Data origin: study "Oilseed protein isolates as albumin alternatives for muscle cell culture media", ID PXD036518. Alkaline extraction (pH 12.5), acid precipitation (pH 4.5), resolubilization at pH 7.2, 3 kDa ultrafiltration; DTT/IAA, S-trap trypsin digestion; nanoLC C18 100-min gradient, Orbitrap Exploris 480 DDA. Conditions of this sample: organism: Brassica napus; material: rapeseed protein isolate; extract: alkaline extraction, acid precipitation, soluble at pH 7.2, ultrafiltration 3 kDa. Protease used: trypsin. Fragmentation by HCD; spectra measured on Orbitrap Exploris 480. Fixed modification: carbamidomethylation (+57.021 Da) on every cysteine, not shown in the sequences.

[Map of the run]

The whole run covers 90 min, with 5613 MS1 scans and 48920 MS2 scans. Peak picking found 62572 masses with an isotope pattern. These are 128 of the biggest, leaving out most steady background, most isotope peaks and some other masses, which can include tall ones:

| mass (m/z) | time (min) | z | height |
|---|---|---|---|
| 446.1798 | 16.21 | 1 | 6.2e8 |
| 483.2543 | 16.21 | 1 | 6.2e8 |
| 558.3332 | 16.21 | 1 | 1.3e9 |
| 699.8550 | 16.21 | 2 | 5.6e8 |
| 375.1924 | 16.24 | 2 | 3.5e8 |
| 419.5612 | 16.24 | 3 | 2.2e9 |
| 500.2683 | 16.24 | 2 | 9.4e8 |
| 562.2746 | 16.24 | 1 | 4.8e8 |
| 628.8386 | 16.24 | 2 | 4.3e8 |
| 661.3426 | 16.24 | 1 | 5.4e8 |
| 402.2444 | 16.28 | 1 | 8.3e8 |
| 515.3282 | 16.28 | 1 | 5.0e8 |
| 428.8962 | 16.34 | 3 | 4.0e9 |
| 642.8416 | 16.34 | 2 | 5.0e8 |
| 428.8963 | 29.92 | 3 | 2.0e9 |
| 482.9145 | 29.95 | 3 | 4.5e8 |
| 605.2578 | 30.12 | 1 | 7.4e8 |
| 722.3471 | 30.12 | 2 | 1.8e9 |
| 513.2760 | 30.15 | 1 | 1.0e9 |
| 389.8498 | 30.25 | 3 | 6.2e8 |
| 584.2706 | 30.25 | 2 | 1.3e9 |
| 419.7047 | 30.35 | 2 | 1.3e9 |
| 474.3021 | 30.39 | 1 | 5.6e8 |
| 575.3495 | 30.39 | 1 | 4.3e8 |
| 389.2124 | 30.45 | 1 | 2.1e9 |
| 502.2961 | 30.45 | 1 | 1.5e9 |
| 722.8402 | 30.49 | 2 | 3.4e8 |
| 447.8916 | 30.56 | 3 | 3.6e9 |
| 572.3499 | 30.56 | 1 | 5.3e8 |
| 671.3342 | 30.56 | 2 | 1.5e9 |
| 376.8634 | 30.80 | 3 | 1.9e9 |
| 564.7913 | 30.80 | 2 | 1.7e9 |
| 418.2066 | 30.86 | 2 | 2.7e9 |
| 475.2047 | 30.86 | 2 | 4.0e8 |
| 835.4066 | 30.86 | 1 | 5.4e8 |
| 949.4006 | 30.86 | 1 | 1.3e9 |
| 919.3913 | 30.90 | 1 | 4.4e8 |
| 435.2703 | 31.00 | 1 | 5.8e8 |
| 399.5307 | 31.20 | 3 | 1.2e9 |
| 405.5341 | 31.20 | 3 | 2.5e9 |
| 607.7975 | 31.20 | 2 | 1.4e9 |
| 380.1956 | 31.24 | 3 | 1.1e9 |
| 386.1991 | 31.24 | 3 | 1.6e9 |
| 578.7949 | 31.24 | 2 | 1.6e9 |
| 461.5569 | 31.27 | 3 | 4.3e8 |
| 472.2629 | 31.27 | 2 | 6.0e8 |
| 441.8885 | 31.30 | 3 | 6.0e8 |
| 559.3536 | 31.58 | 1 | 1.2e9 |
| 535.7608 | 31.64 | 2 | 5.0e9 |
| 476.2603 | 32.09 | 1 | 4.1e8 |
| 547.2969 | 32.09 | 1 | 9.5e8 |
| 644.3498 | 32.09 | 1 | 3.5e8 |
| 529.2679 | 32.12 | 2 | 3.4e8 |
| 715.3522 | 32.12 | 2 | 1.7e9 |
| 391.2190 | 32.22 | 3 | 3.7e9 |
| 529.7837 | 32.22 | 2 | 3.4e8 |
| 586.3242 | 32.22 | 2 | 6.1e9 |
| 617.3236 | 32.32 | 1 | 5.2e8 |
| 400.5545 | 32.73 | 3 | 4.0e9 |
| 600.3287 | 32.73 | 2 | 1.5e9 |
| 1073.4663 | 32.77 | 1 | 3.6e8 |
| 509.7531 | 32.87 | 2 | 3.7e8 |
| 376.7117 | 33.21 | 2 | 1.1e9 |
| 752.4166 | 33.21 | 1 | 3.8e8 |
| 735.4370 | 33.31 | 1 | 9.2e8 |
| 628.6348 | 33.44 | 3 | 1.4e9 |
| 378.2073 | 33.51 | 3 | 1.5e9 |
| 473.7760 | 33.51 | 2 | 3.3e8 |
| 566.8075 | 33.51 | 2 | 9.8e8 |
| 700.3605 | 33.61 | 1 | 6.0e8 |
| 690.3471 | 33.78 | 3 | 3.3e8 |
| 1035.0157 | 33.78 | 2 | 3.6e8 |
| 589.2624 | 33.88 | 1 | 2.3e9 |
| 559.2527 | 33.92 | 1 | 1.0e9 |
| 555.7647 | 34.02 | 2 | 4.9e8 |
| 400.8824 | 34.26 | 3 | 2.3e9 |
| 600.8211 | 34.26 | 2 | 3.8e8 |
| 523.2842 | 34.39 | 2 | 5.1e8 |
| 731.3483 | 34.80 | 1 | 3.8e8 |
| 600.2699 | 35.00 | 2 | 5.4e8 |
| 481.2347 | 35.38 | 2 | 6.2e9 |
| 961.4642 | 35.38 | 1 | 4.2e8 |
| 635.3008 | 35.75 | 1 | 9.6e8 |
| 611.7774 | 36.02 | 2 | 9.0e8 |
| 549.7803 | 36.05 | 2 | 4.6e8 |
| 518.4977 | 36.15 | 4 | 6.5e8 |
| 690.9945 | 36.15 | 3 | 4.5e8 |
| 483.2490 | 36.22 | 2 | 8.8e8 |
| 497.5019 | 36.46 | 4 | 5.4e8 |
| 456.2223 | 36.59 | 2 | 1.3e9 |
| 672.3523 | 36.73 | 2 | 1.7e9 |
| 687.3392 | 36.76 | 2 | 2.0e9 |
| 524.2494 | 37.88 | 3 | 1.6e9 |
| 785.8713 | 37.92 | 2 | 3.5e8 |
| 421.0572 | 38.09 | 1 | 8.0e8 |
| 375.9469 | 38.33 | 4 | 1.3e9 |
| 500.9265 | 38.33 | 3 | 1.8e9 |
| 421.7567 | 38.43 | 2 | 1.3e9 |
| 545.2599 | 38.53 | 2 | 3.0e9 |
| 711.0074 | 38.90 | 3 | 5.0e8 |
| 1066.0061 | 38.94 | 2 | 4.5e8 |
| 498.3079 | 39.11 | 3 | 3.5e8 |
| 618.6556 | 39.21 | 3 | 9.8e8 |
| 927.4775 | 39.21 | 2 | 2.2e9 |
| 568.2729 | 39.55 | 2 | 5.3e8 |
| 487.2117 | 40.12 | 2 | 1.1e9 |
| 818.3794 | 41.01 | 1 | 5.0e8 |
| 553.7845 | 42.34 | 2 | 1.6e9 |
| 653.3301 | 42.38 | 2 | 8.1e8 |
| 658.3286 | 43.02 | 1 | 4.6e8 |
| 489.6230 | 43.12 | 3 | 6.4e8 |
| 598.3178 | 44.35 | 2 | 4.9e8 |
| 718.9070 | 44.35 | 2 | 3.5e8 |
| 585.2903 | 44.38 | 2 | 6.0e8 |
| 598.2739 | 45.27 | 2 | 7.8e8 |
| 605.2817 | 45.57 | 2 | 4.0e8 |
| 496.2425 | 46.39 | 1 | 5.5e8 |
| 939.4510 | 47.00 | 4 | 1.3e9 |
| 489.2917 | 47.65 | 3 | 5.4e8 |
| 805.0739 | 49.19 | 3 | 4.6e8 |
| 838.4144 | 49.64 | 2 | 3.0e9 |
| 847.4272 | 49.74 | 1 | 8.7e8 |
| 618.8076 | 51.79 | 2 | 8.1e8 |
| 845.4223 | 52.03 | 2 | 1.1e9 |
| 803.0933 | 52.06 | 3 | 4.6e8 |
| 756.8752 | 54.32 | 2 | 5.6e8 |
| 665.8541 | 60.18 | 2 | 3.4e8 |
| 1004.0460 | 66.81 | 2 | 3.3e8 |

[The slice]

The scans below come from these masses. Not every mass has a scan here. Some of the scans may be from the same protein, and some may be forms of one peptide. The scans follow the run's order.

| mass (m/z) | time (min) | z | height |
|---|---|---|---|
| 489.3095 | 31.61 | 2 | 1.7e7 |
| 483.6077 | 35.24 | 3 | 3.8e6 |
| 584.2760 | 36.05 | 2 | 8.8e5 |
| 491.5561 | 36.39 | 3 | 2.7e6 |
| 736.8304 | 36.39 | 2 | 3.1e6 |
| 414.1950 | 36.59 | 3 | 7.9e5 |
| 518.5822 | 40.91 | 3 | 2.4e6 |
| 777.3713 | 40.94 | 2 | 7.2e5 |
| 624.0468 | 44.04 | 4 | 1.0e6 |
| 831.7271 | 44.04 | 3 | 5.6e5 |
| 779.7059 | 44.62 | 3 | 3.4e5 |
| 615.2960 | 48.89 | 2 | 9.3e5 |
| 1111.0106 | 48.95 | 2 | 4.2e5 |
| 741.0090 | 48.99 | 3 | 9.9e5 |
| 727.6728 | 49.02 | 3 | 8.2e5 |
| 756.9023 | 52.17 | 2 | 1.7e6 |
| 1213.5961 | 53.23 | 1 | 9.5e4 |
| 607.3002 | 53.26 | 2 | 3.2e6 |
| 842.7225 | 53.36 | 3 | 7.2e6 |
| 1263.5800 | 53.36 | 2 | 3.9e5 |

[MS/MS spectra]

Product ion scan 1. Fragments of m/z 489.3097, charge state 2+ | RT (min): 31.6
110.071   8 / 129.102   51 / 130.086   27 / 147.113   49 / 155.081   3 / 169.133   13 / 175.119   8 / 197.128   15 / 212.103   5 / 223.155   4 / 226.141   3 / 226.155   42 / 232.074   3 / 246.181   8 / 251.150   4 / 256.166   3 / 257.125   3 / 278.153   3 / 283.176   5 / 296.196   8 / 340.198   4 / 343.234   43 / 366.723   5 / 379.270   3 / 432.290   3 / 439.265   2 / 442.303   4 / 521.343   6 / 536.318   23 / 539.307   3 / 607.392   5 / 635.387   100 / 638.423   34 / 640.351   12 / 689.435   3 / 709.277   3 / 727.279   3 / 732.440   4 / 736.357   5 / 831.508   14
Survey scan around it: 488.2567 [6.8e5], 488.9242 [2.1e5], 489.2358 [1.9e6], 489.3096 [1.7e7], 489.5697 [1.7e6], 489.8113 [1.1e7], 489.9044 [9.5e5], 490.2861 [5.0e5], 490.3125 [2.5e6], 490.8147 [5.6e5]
Peak identities:
147.113 y1 +K
246.181 y2 +V
343.234 y3 +P
442.303 y4 +V
638.423 y6 +PV
432.290 y8(2+) +PK
212.103 b3 +GGP
340.198 b4 +K
536.318 b6 +PV
635.387 b7 +V
732.440 b8 +P
366.723 b8(2+)
831.508 b9 +V
129.102 y1-18
130.086 y1-17
607.392 a7
155.081 int(GP)
169.133 int(PV-28)
197.128 int(PV)
226.155 int(PK)
283.176 int(GPK)
296.196 int(PVV)
521.343 int(PKPVV)
Hits:
  GGPKPVVPVK (99%)
From: Jacalin-type lectin domain-containing protein (HID58_070512, A0ABQ7YZ06)

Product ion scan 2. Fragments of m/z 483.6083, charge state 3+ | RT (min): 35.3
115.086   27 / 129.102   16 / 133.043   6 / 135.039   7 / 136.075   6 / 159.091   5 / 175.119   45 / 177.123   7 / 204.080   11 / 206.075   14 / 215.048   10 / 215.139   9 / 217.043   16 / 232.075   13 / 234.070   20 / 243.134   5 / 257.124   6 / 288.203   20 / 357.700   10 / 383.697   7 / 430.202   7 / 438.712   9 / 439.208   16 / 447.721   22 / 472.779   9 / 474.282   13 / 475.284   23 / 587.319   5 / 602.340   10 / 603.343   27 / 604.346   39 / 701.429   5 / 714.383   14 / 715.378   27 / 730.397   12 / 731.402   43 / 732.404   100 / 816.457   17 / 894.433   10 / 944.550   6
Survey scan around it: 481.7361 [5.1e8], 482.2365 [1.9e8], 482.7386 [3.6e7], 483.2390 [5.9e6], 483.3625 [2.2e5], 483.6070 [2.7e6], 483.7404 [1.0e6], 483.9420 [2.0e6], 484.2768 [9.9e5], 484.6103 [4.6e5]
Peak identities:
175.119 y1 +R
288.203 y2 +I
701.429 y6
816.457 y7 +D
944.550 y8 +K
472.779 y8(2+)
243.134 b2 +IE
215.139 a2
136.075 imm(Y)
Hits:
  IEYVKDGKVEIR (99%)
From: Jacalin-type lectin domain-containing protein (HID58_070512, A0ABQ7YZ06)

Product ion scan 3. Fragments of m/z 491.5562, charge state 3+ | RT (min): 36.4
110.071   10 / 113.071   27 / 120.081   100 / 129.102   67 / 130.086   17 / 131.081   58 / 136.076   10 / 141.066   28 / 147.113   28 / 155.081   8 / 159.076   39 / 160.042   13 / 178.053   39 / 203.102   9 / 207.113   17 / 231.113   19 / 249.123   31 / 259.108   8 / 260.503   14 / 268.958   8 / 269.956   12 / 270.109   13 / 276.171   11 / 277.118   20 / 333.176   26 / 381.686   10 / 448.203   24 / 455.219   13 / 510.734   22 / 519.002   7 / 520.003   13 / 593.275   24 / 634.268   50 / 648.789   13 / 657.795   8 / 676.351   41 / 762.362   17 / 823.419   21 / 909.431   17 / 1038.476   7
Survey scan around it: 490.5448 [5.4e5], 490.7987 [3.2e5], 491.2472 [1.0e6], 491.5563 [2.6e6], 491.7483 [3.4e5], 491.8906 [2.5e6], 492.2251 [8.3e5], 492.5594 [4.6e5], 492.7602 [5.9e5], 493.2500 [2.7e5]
Peak identities:
147.113 y1 +K
333.176 y3 +GE
448.203 y4 +N(deam)
634.268 y6 +GE
762.362 y7 +K
381.686 y7(2+)
909.431 y8 +F
455.219 y8(2+)
1038.476 y9 +E
593.275 y10(2+) +F
657.795 y11(2+) +E
159.076 b2 +GT
129.102 y1-18
130.086 y1-17
510.734 y9-18(2+)
648.789 y11-18(2+)
141.066 b2-18
270.109 b3-18
131.081 a2
249.123 int(EF-28)
259.108 int(EF-18)
276.171 int(FK)
277.118 int(EF)
120.081 imm(F)
Hits:
  GTEFEFKGEN(deam)GEK (99%)
From: Jacalin-type lectin domain-containing protein (HID58_070512, A0ABQ7YZ06)

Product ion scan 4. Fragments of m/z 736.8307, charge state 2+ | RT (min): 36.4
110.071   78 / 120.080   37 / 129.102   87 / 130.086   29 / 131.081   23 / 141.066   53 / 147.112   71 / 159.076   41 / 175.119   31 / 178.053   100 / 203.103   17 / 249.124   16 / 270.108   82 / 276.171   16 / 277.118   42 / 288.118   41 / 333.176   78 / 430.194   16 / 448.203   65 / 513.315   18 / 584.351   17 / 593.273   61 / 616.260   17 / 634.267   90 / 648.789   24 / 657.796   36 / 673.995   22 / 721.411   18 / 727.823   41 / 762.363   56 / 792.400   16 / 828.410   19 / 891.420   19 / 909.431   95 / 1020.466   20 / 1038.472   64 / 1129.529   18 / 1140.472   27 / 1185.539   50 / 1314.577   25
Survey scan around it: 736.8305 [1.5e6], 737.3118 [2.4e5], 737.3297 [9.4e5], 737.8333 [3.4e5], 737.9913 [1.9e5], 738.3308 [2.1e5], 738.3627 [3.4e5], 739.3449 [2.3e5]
Same neutral mass as scan 3, in a different charge state and at about the same time. The peaks in common include scan 3's y3, y4, y6, y7, y8, y9, y10(2+) and y11(2+).
Peak identities:
147.112 y1 +K
333.176 y3 +GE
448.203 y4 +N(deam)
634.267 y6 +GE
762.363 y7 +K
909.431 y8 +F
1038.472 y9 +E
1185.539 y10 +F
593.273 y10(2+)
1314.577 y11 +E
657.796 y11(2+)
159.076 b2 +GT
288.118 b3 +E
1140.472 b10
129.102 y1-18
130.086 y1-17
430.194 y4-18
616.260 y6-18
891.420 y8-18
1020.466 y9-18
648.789 y11-18(2+)
141.066 b2-18
270.108 b3-18
131.081 a2
727.823 precursor-18(2+)
249.124 int(EF-28)
276.171 int(FK)
277.118 int(EF)
120.080 imm(F)
Hits:
  GTEFEFKGEN(deam)GEK (99%)
From: Jacalin-type lectin domain-containing protein (HID58_070512, A0ABQ7YZ06)

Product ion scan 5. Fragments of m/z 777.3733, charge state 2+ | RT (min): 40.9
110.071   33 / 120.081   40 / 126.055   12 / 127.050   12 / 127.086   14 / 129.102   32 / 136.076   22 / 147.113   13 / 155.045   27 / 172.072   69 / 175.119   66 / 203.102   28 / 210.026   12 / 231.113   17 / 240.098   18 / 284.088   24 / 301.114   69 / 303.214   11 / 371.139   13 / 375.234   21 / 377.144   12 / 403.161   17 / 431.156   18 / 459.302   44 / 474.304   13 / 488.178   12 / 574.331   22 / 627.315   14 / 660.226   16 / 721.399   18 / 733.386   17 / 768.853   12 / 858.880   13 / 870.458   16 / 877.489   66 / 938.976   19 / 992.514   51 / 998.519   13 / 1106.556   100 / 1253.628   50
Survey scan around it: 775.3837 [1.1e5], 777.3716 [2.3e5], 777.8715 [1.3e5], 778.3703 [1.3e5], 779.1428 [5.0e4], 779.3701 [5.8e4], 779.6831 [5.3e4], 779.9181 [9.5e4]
Peak identities:
175.119 y1 +R
303.214 y2 +K
459.302 y4 +GV
574.331 y5 +D
721.399 y6 +F
877.489 y8 +VG
992.514 y9 +D
1106.556 y10 +N
1253.628 y11 +F
627.315 y11(2+)
172.072 b2 +GN
301.114 b3 +E
155.045 b2-17
284.088 b3-17
431.156 b4-17
660.226 b6-17
768.853 precursor-17(2+)
377.144 int(FND)
120.081 imm(F)
Hits:
  GNEFNDVGFDGVKR (99%)
From: Jacalin-type lectin domain-containing protein (HID58_070512, A0ABQ7YZ06)

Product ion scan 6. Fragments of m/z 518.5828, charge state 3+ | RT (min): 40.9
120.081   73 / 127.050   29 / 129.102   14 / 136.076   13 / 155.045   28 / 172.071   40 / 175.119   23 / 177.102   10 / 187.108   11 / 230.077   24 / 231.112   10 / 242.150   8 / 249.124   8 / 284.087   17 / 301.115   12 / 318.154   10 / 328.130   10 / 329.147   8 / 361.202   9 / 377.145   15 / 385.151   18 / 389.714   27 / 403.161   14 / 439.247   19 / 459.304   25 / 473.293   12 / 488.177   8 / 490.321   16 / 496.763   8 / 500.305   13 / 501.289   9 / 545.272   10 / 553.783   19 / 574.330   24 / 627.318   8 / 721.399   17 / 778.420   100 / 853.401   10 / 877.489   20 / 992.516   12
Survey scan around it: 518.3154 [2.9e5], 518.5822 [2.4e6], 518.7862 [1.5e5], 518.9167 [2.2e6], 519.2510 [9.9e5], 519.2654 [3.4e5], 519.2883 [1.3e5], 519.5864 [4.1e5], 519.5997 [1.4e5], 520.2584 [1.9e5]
The same neutral mass as scan 5, at another charge and at about the same time. The peaks in common include scan 5's b3, y1, y4, y5, y6, y8, y9 and y11(2+).
Peak identities:
175.119 y1 +R
459.304 y4 +GVK
574.330 y5 +D
721.399 y6 +F
361.202 y6(2+)
778.420 y7 +G
389.714 y7(2+)
877.489 y8 +V
439.247 y8(2+)
992.516 y9 +D
496.763 y9(2+)
553.783 y10(2+) +N
627.318 y11(2+) +F
172.071 b2 +GN
301.115 b3 +E
545.272 y10-17(2+)
155.045 b2-17
284.087 b3-17
230.077 int(ND)
329.147 int(NDV)
377.145 int(FND)
120.081 imm(F)
Hits:
  GNEFNDVGFDGVKR (99%)
From: Jacalin-type lectin domain-containing protein (HID58_070512, A0ABQ7YZ06)

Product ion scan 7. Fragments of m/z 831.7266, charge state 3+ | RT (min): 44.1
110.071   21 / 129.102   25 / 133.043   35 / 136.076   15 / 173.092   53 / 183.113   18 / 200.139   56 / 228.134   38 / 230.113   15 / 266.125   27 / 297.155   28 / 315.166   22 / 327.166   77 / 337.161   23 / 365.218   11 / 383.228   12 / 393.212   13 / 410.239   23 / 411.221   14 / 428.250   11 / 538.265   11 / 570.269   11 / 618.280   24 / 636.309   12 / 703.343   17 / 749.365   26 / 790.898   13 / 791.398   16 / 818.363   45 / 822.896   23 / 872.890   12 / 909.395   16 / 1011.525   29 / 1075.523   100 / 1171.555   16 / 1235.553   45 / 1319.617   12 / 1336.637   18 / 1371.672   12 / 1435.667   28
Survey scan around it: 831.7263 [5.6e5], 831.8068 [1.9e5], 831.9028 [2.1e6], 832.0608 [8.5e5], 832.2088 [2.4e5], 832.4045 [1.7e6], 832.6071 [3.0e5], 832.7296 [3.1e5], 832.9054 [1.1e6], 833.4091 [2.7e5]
Peak identities:
818.363 y9
872.890 y18(2+)
266.125 b3 +AGH
337.161 b4 +A
636.309 b7 +IDA
129.102 y1-18
110.071 imm(H)
136.076 imm(Y)
Hits:
  AGHAIDAIGAYFDTGSKPGGDSNSGK (60%)
From: Jacalin-type lectin domain-containing protein (HID58_070512, A0ABQ7YZ06), if the peptide is right

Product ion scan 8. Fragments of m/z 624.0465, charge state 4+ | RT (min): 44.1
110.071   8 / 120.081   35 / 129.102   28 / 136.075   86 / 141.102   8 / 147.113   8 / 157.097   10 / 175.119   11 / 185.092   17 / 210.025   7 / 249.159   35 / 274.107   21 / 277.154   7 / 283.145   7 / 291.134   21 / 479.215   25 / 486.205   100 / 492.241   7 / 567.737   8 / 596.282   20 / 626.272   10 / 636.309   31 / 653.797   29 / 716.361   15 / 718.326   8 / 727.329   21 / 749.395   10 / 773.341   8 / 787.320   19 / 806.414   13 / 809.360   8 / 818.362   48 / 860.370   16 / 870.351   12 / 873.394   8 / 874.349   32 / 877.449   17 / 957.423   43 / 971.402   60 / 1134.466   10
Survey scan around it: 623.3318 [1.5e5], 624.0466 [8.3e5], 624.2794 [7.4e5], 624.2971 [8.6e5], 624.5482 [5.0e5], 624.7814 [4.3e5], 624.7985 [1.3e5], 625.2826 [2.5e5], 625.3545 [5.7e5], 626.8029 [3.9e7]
Peak identities:
147.113 y1 +K
492.241 y5
818.362 y9
596.282 y13(2+)
653.797 y14(2+) +D
727.329 y15(2+) +F
636.309 b7
749.395 b8 +I
806.414 b9 +G
877.449 b10 +A
129.102 y1-18
718.326 y15-18(2+)
110.071 imm(H)
120.081 imm(F)
136.075 imm(Y)
Hits:
  AGHAIDAIGAYFDTGSKPGGDSNSGK (90%)
From: Jacalin-type lectin domain-containing protein (HID58_070512, A0ABQ7YZ06)

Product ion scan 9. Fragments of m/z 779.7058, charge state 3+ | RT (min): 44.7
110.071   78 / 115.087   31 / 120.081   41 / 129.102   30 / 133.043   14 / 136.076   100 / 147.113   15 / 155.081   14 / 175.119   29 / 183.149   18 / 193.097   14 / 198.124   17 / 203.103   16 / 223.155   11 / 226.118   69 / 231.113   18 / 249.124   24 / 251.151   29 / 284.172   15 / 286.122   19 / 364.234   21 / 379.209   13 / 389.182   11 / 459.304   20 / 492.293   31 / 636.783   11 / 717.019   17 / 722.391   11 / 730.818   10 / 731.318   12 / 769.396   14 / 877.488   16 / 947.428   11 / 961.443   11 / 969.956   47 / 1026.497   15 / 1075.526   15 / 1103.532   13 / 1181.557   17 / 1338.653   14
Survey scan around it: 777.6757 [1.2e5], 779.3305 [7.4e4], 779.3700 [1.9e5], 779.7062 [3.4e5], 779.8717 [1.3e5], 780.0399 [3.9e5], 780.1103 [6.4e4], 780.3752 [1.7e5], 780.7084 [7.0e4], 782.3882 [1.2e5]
Relative to scan 5, the neutral mass is about 783.36 Da heavier. The peaks in common include that scan's y1, y4 and y8.
Peak identities:
175.119 y1 +R
459.304 y4 +GVK
877.488 y8
969.956 y18(2+)
1026.497 y19(2+) +L
717.019 y20(3+) +P
1103.532 y21(2+) +G
286.122 b3 +MGP
730.818 b14(2+)
961.443 y18-17(2+)
120.081 imm(F)
731.318 b14(2+) iso1
Hits:
  MGPLGGDRGNEFNDVGFDGVKR (90%)
From: Jacalin-type lectin domain-containing protein (HID58_070512, A0ABQ7YZ06)

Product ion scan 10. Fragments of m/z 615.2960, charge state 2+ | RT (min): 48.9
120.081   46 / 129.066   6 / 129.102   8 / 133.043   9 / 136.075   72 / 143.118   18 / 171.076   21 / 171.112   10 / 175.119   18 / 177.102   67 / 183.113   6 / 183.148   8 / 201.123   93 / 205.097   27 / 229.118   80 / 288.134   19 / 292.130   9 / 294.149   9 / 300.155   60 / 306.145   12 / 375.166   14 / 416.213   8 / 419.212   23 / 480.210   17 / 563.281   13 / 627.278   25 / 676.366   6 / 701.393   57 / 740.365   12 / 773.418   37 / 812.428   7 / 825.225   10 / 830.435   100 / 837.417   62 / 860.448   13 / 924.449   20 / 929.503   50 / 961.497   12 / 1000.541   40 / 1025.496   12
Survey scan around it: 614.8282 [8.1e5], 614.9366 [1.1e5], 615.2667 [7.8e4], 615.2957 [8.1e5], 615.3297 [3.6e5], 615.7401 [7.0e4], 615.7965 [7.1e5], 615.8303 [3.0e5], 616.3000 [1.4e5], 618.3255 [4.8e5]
Peak identities:
294.149 y2 +M(ox)K
480.210 y4 +GE
627.278 y5 +F
740.365 y6 +L
837.417 y7 +P
419.212 y7(2+)
924.449 y8 +S
1025.496 y9 +T
205.097 b2 +GF
306.145 b3 +T
129.102 y1-18
416.213 y4-64
563.281 y5-64
676.366 y6-64
773.418 y7-64
860.448 y8-64
961.497 y9-64
288.134 b3-18
375.166 b4-18
177.102 a2
120.081 imm(F)
Hits:
  GFTSPLFGEM(ox)K (99%)
From: Jacalin-type lectin domain-containing protein (HID58_070512, A0ABQ7YZ06)
Another precursor seems to contribute: DLAVEGNEIIR, 2+, precursor 614.83. Ions: y1 175.119, b2 229.118, b3 300.155, y6 701.393, y7 830.435, y8 929.503, y9 1000.541

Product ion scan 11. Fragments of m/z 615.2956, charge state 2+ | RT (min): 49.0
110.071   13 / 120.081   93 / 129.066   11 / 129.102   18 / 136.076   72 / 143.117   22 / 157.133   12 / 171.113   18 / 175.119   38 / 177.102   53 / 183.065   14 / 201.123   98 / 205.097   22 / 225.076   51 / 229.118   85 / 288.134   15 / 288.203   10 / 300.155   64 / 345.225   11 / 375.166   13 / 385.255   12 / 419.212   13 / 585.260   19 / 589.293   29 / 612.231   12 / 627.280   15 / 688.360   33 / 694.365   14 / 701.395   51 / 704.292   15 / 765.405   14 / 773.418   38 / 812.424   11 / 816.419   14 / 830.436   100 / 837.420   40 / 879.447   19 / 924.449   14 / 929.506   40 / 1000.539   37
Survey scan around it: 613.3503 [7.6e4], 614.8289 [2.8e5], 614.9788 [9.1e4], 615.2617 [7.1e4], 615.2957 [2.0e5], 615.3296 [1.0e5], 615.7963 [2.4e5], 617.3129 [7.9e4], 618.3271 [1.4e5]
The same precursor as scan 10 and at about the same time. Shared peaks include that scan's b2, y5, y7, y7(2+) and y8.
Peak identities:
627.280 y5
837.420 y7 +PL
419.212 y7(2+)
924.449 y8 +S
205.097 b2 +GF
129.102 y1-18
773.418 y7-64
288.134 b3-18
375.166 b4-18
177.102 a2
120.081 imm(F)
Hits:
  GFTSPLFGEM(ox)K (90%)
From: Jacalin-type lectin domain-containing protein (HID58_070512, A0ABQ7YZ06)
Another precursor seems to contribute: DLAVEGNEIIR, 2+, precursor 614.83. Ions: y1 175.119, b2 229.118, y2 288.203, b3 300.155, y6 701.395, y7 830.436, y8 929.506, y9 1000.539

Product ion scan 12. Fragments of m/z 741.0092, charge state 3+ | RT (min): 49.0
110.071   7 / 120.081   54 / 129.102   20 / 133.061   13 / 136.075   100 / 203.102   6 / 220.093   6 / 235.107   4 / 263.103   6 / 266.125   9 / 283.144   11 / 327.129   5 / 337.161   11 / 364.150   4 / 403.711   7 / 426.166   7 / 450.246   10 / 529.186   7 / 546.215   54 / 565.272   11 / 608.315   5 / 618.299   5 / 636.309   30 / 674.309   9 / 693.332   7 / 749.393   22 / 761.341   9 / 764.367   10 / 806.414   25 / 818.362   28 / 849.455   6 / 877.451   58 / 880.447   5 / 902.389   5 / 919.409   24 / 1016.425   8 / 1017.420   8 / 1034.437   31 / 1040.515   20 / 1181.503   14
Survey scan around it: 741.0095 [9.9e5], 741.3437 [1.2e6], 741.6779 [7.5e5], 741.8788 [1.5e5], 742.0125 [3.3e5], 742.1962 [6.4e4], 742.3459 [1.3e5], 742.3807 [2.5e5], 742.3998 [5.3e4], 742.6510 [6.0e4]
Relative to scan 8, this peptide measures about 272.15 Da lighter. The peaks in common include scan 8's b7, b8, b9 and b10. Moved by the same mass: that scan's y5 to 220.093 (y2 here), y9 to 546.215 (y6 here).
Peak identities:
133.061 y1 +N
220.093 y2 +S
546.215 y6
674.309 y7 +K
761.341 y8 +S
818.362 y9 +G
919.409 y10 +T
1034.437 y11 +D
1181.503 y12 +F
266.125 b3 +AGH
337.161 b4 +A
450.246 b5 +I
565.272 b6 +D
636.309 b7 +A
749.393 b8 +I
806.414 b9 +G
403.711 b9(2+)
877.451 b10 +A
1040.515 b11 +Y
529.186 y6-17
902.389 y10-17
1016.425 y11-18
618.299 b7-18
693.332 b14-18(2+)
608.315 a7
849.455 a10
235.107 int(AY)
263.103 int(FD)
327.129 int(PGGD)
364.150 int(FDT)
426.166 int(YFD)
110.071 imm(H)
120.081 imm(F)
136.075 imm(Y)
1017.420 y11-18 iso1
Hits:
  AGHAIDAIGAYFDTGSKPGGDSN (99%)
From: Jacalin-type lectin domain-containing protein (HID58_070512, A0ABQ7YZ06)

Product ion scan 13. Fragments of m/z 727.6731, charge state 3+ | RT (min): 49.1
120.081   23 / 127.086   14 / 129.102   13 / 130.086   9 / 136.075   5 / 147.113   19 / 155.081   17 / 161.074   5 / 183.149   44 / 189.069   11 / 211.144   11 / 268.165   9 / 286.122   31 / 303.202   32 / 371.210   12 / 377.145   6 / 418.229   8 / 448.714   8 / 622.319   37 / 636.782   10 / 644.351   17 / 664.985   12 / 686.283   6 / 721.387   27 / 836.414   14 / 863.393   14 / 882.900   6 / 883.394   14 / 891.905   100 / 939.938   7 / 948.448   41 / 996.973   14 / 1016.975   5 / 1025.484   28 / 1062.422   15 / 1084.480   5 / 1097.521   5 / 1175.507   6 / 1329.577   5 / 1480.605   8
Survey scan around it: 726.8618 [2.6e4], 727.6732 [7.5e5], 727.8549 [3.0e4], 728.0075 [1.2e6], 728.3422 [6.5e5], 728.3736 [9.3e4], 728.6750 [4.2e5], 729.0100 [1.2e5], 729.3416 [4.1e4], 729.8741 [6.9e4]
Compared with scan 9, the neutral mass is about 156.10 Da lighter. Shared peaks include that scan's b3. Moved by the same mass, divided by the ion's charge: that scan's y4 to 303.202 (y3 here), y8 to 721.387 (y7 here), y18(2+) to 891.905 (y17(2+) here), y19(2+) to 948.448 (y18(2+) here), y20(3+) to 664.985 (y19(3+) here).
Peak identities:
147.113 y1 +K
303.202 y3 +GV
418.229 y4 +D
622.319 y6 +GF
721.387 y7 +V
836.414 y8 +D
1097.521 y10 +FN
863.393 y16(2+)
891.905 y17(2+) +G
948.448 y18(2+) +L
996.973 y19(2+) +P
664.985 y19(3+)
1025.484 y20(2+) +G
189.069 b2 +MG
286.122 b3 +P
1084.480 b11
129.102 y1-18
130.086 y1-17
882.900 y17-18(2+)
883.394 y17-17(2+)
939.938 y18-17(2+)
1016.975 y20-17(2+)
161.074 a2
127.086 int(GP-28)
155.081 int(GP)
183.149 int(PL-28)
211.144 int(PL)
268.165 int(GPL)
377.145 int(FND)
120.081 imm(F)
Hits:
  MGPLGGDRGNEFNDVGFDGVK (99%)
From: Jacalin-type lectin domain-containing protein (HID58_070512, A0ABQ7YZ06)

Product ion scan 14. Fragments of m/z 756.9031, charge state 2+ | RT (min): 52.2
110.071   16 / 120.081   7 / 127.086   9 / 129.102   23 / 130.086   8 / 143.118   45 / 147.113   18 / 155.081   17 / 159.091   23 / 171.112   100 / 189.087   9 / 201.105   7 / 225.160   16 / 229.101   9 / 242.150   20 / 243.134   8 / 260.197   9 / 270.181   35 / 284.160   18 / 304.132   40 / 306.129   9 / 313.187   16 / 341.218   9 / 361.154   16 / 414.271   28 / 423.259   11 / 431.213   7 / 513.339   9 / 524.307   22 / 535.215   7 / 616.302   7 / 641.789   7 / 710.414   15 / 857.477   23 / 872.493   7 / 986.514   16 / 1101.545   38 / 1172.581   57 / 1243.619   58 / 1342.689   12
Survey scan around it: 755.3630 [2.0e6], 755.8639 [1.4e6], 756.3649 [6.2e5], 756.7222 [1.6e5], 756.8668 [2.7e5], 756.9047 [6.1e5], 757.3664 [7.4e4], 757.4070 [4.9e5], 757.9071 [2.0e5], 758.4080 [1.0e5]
Peak identities:
147.113 y1 +K
260.197 y2 +I
423.259 y3 +Y
524.307 y4 +T
710.414 y6 +SV
857.477 y7 +F
986.514 y8 +E
1101.545 y9 +D
1172.581 y10 +A
1243.619 y11 +A
1342.689 y12 +V
171.112 b2 +VA
270.181 b3 +V
341.218 b4 +A
129.102 y1-18
130.086 y1-17
143.118 a2
242.150 int(AVA)
313.187 int(AVAA)
120.081 imm(F)
Hits:
  VAVAADEFSVTYIK (99%)
From: Jacalin-type lectin domain-containing protein (HID58_070512, A0ABQ7YZ06)

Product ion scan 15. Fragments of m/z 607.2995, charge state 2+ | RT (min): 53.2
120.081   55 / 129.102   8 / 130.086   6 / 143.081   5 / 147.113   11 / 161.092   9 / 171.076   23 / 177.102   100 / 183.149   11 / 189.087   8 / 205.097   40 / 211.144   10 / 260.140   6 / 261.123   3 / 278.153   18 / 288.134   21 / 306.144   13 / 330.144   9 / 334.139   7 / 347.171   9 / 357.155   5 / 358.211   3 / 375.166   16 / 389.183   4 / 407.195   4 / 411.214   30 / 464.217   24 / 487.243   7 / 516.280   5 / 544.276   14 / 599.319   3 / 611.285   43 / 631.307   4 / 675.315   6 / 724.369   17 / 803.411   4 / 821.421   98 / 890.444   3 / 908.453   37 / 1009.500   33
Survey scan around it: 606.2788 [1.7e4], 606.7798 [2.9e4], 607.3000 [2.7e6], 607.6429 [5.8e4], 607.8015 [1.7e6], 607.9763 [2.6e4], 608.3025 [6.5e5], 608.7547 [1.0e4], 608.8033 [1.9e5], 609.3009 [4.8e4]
Compared with scan 11, this peptide measures about 15.99 Da lighter. Recurring here: scan 11's b2. Moved by the same mass, divided by the ion's charge: scan 11's y5 to 611.285, y7 to 821.421, y7(2+) to 411.214, y8 to 908.453.
Peak identities:
147.113 y1 +K
278.153 y2 +M
407.195 y3 +E
464.217 y4 +G
611.285 y5 +F
724.369 y6 +L
821.421 y7 +P
411.214 y7(2+)
908.453 y8 +S
1009.500 y9 +T
205.097 b2 +GF
306.144 b3 +T
129.102 y1-18
130.086 y1-17
261.123 y2-17
389.183 y3-18
803.411 y7-18
890.444 y8-18
288.134 b3-18
375.166 b4-18
177.102 a2
161.092 int(TS-28)
171.076 int(TS-18)
183.149 int(PL-28)
189.087 int(TS)
211.144 int(PL)
334.139 int(FGE)
358.211 int(PLF)
544.276 int(PLFGE)
675.315 int(PLFGEM)
120.081 imm(F)
Hits:
  GFTSPLFGEMK (99%)
From: Jacalin-type lectin domain-containing protein (HID58_070512, A0ABQ7YZ06)

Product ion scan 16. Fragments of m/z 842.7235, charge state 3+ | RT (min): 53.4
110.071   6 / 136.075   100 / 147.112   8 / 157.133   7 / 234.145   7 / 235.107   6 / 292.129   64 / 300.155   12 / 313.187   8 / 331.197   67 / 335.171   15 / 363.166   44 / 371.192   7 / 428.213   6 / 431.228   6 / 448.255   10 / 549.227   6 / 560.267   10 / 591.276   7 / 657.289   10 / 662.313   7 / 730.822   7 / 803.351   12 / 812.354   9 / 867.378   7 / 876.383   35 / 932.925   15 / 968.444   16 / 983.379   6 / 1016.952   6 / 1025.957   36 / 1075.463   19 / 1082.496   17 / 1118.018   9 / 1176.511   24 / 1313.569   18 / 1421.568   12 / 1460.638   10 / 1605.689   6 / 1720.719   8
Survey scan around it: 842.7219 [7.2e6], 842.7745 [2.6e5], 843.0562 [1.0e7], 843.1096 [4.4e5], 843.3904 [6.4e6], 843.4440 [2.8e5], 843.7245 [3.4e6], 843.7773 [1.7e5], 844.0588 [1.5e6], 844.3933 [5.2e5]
Peak identities:
147.112 y1 +K
234.145 y2 +S
331.197 y3 +P
560.267 y6 +GGD
803.351 y9 +GGE
1075.463 y12 +GSQ
1176.511 y13 +T
1313.569 y14 +H
657.289 y14(2+)
1460.638 y15 +F
730.822 y15(2+)
812.354 y16(2+) +Y
876.383 y18(2+) +GA
932.925 y19(2+) +I
968.444 y20(2+) +A
1025.957 y21(2+) +D
1082.496 y22(2+) +I
1118.018 y23(2+) +A
292.129 b3 +AGY
363.166 b4 +A
591.276 b6 +ID
662.313 b7 +A
313.187 y3-18
428.213 y4-18
1605.689 y16-18
867.378 y18-18(2+)
1016.952 y21-18(2+)
335.171 a4
235.107 int(YA)
300.155 int(AID)
371.192 int(AIDA)
110.071 imm(H)
136.075 imm(Y)
Hits:
  AGYAIDAIGAYFHTGSQGGEGGDPSK (99%)
From: Jacalin-type lectin domain-containing protein (HID58_070512, A0ABQ7YZ06)

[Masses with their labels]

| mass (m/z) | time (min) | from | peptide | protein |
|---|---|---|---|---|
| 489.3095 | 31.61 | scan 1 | GGPKPVVPVK | Jacalin-type lectin domain-containing protein (A0ABQ7YZ06) |
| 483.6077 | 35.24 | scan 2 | IEYVKDGKVEIR | Jacalin-type lectin domain-containing protein (A0ABQ7YZ06) |
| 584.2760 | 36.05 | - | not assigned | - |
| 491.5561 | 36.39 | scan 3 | GTEFEFKGEN(deam)GEK | Jacalin-type lectin domain-containing protein (A0ABQ7YZ06) |
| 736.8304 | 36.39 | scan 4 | GTEFEFKGEN(deam)GEK | Jacalin-type lectin domain-containing protein (A0ABQ7YZ06) |
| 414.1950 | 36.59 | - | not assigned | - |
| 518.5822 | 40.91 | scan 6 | GNEFNDVGFDGVKR | Jacalin-type lectin domain-containing protein (A0ABQ7YZ06) |
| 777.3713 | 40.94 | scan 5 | GNEFNDVGFDGVKR | Jacalin-type lectin domain-containing protein (A0ABQ7YZ06) |
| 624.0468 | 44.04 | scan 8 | AGHAIDAIGAYFDTGSKPGGDSNSGK | Jacalin-type lectin domain-containing protein (A0ABQ7YZ06) |
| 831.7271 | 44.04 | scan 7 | AGHAIDAIGAYFDTGSKPGGDSNSGK (uncertain) | Jacalin-type lectin domain-containing protein (A0ABQ7YZ06), if the peptide is right |
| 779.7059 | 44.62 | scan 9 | MGPLGGDRGNEFNDVGFDGVKR | Jacalin-type lectin domain-containing protein (A0ABQ7YZ06) |
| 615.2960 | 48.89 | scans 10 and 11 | GFTSPLFGEM(ox)K | Jacalin-type lectin domain-containing protein (A0ABQ7YZ06) |
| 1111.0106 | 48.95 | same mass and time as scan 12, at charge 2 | AGHAIDAIGAYFDTGSKPGGDSN | Jacalin-type lectin domain-containing protein (A0ABQ7YZ06) |
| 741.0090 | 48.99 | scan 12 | AGHAIDAIGAYFDTGSKPGGDSN | Jacalin-type lectin domain-containing protein (A0ABQ7YZ06) |
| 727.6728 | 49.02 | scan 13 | MGPLGGDRGNEFNDVGFDGVK | Jacalin-type lectin domain-containing protein (A0ABQ7YZ06) |
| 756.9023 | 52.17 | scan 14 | VAVAADEFSVTYIK | Jacalin-type lectin domain-containing protein (A0ABQ7YZ06) |
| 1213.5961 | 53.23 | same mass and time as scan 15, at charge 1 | GFTSPLFGEMK | Jacalin-type lectin domain-containing protein (A0ABQ7YZ06) |
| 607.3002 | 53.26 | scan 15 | GFTSPLFGEMK | Jacalin-type lectin domain-containing protein (A0ABQ7YZ06) |
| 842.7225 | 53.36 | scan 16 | AGYAIDAIGAYFHTGSQGGEGGDPSK | Jacalin-type lectin domain-containing protein (A0ABQ7YZ06) |
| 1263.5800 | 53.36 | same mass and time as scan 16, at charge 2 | AGYAIDAIGAYFHTGSQGGEGGDPSK | Jacalin-type lectin domain-containing protein (A0ABQ7YZ06) |

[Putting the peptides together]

- Scans 1, 2, 3, 4, 5, 6, 8, 9, 10, 11, 12, 13, 14, 15 and 16: 11 peptides of Jacalin-type lectin domain-containing protein (HID58_070512, A0ABQ7YZ06). These scans cover residues 574-657, 706-729 and 737-762 of its 956 residues. Scan 7 may belong here too.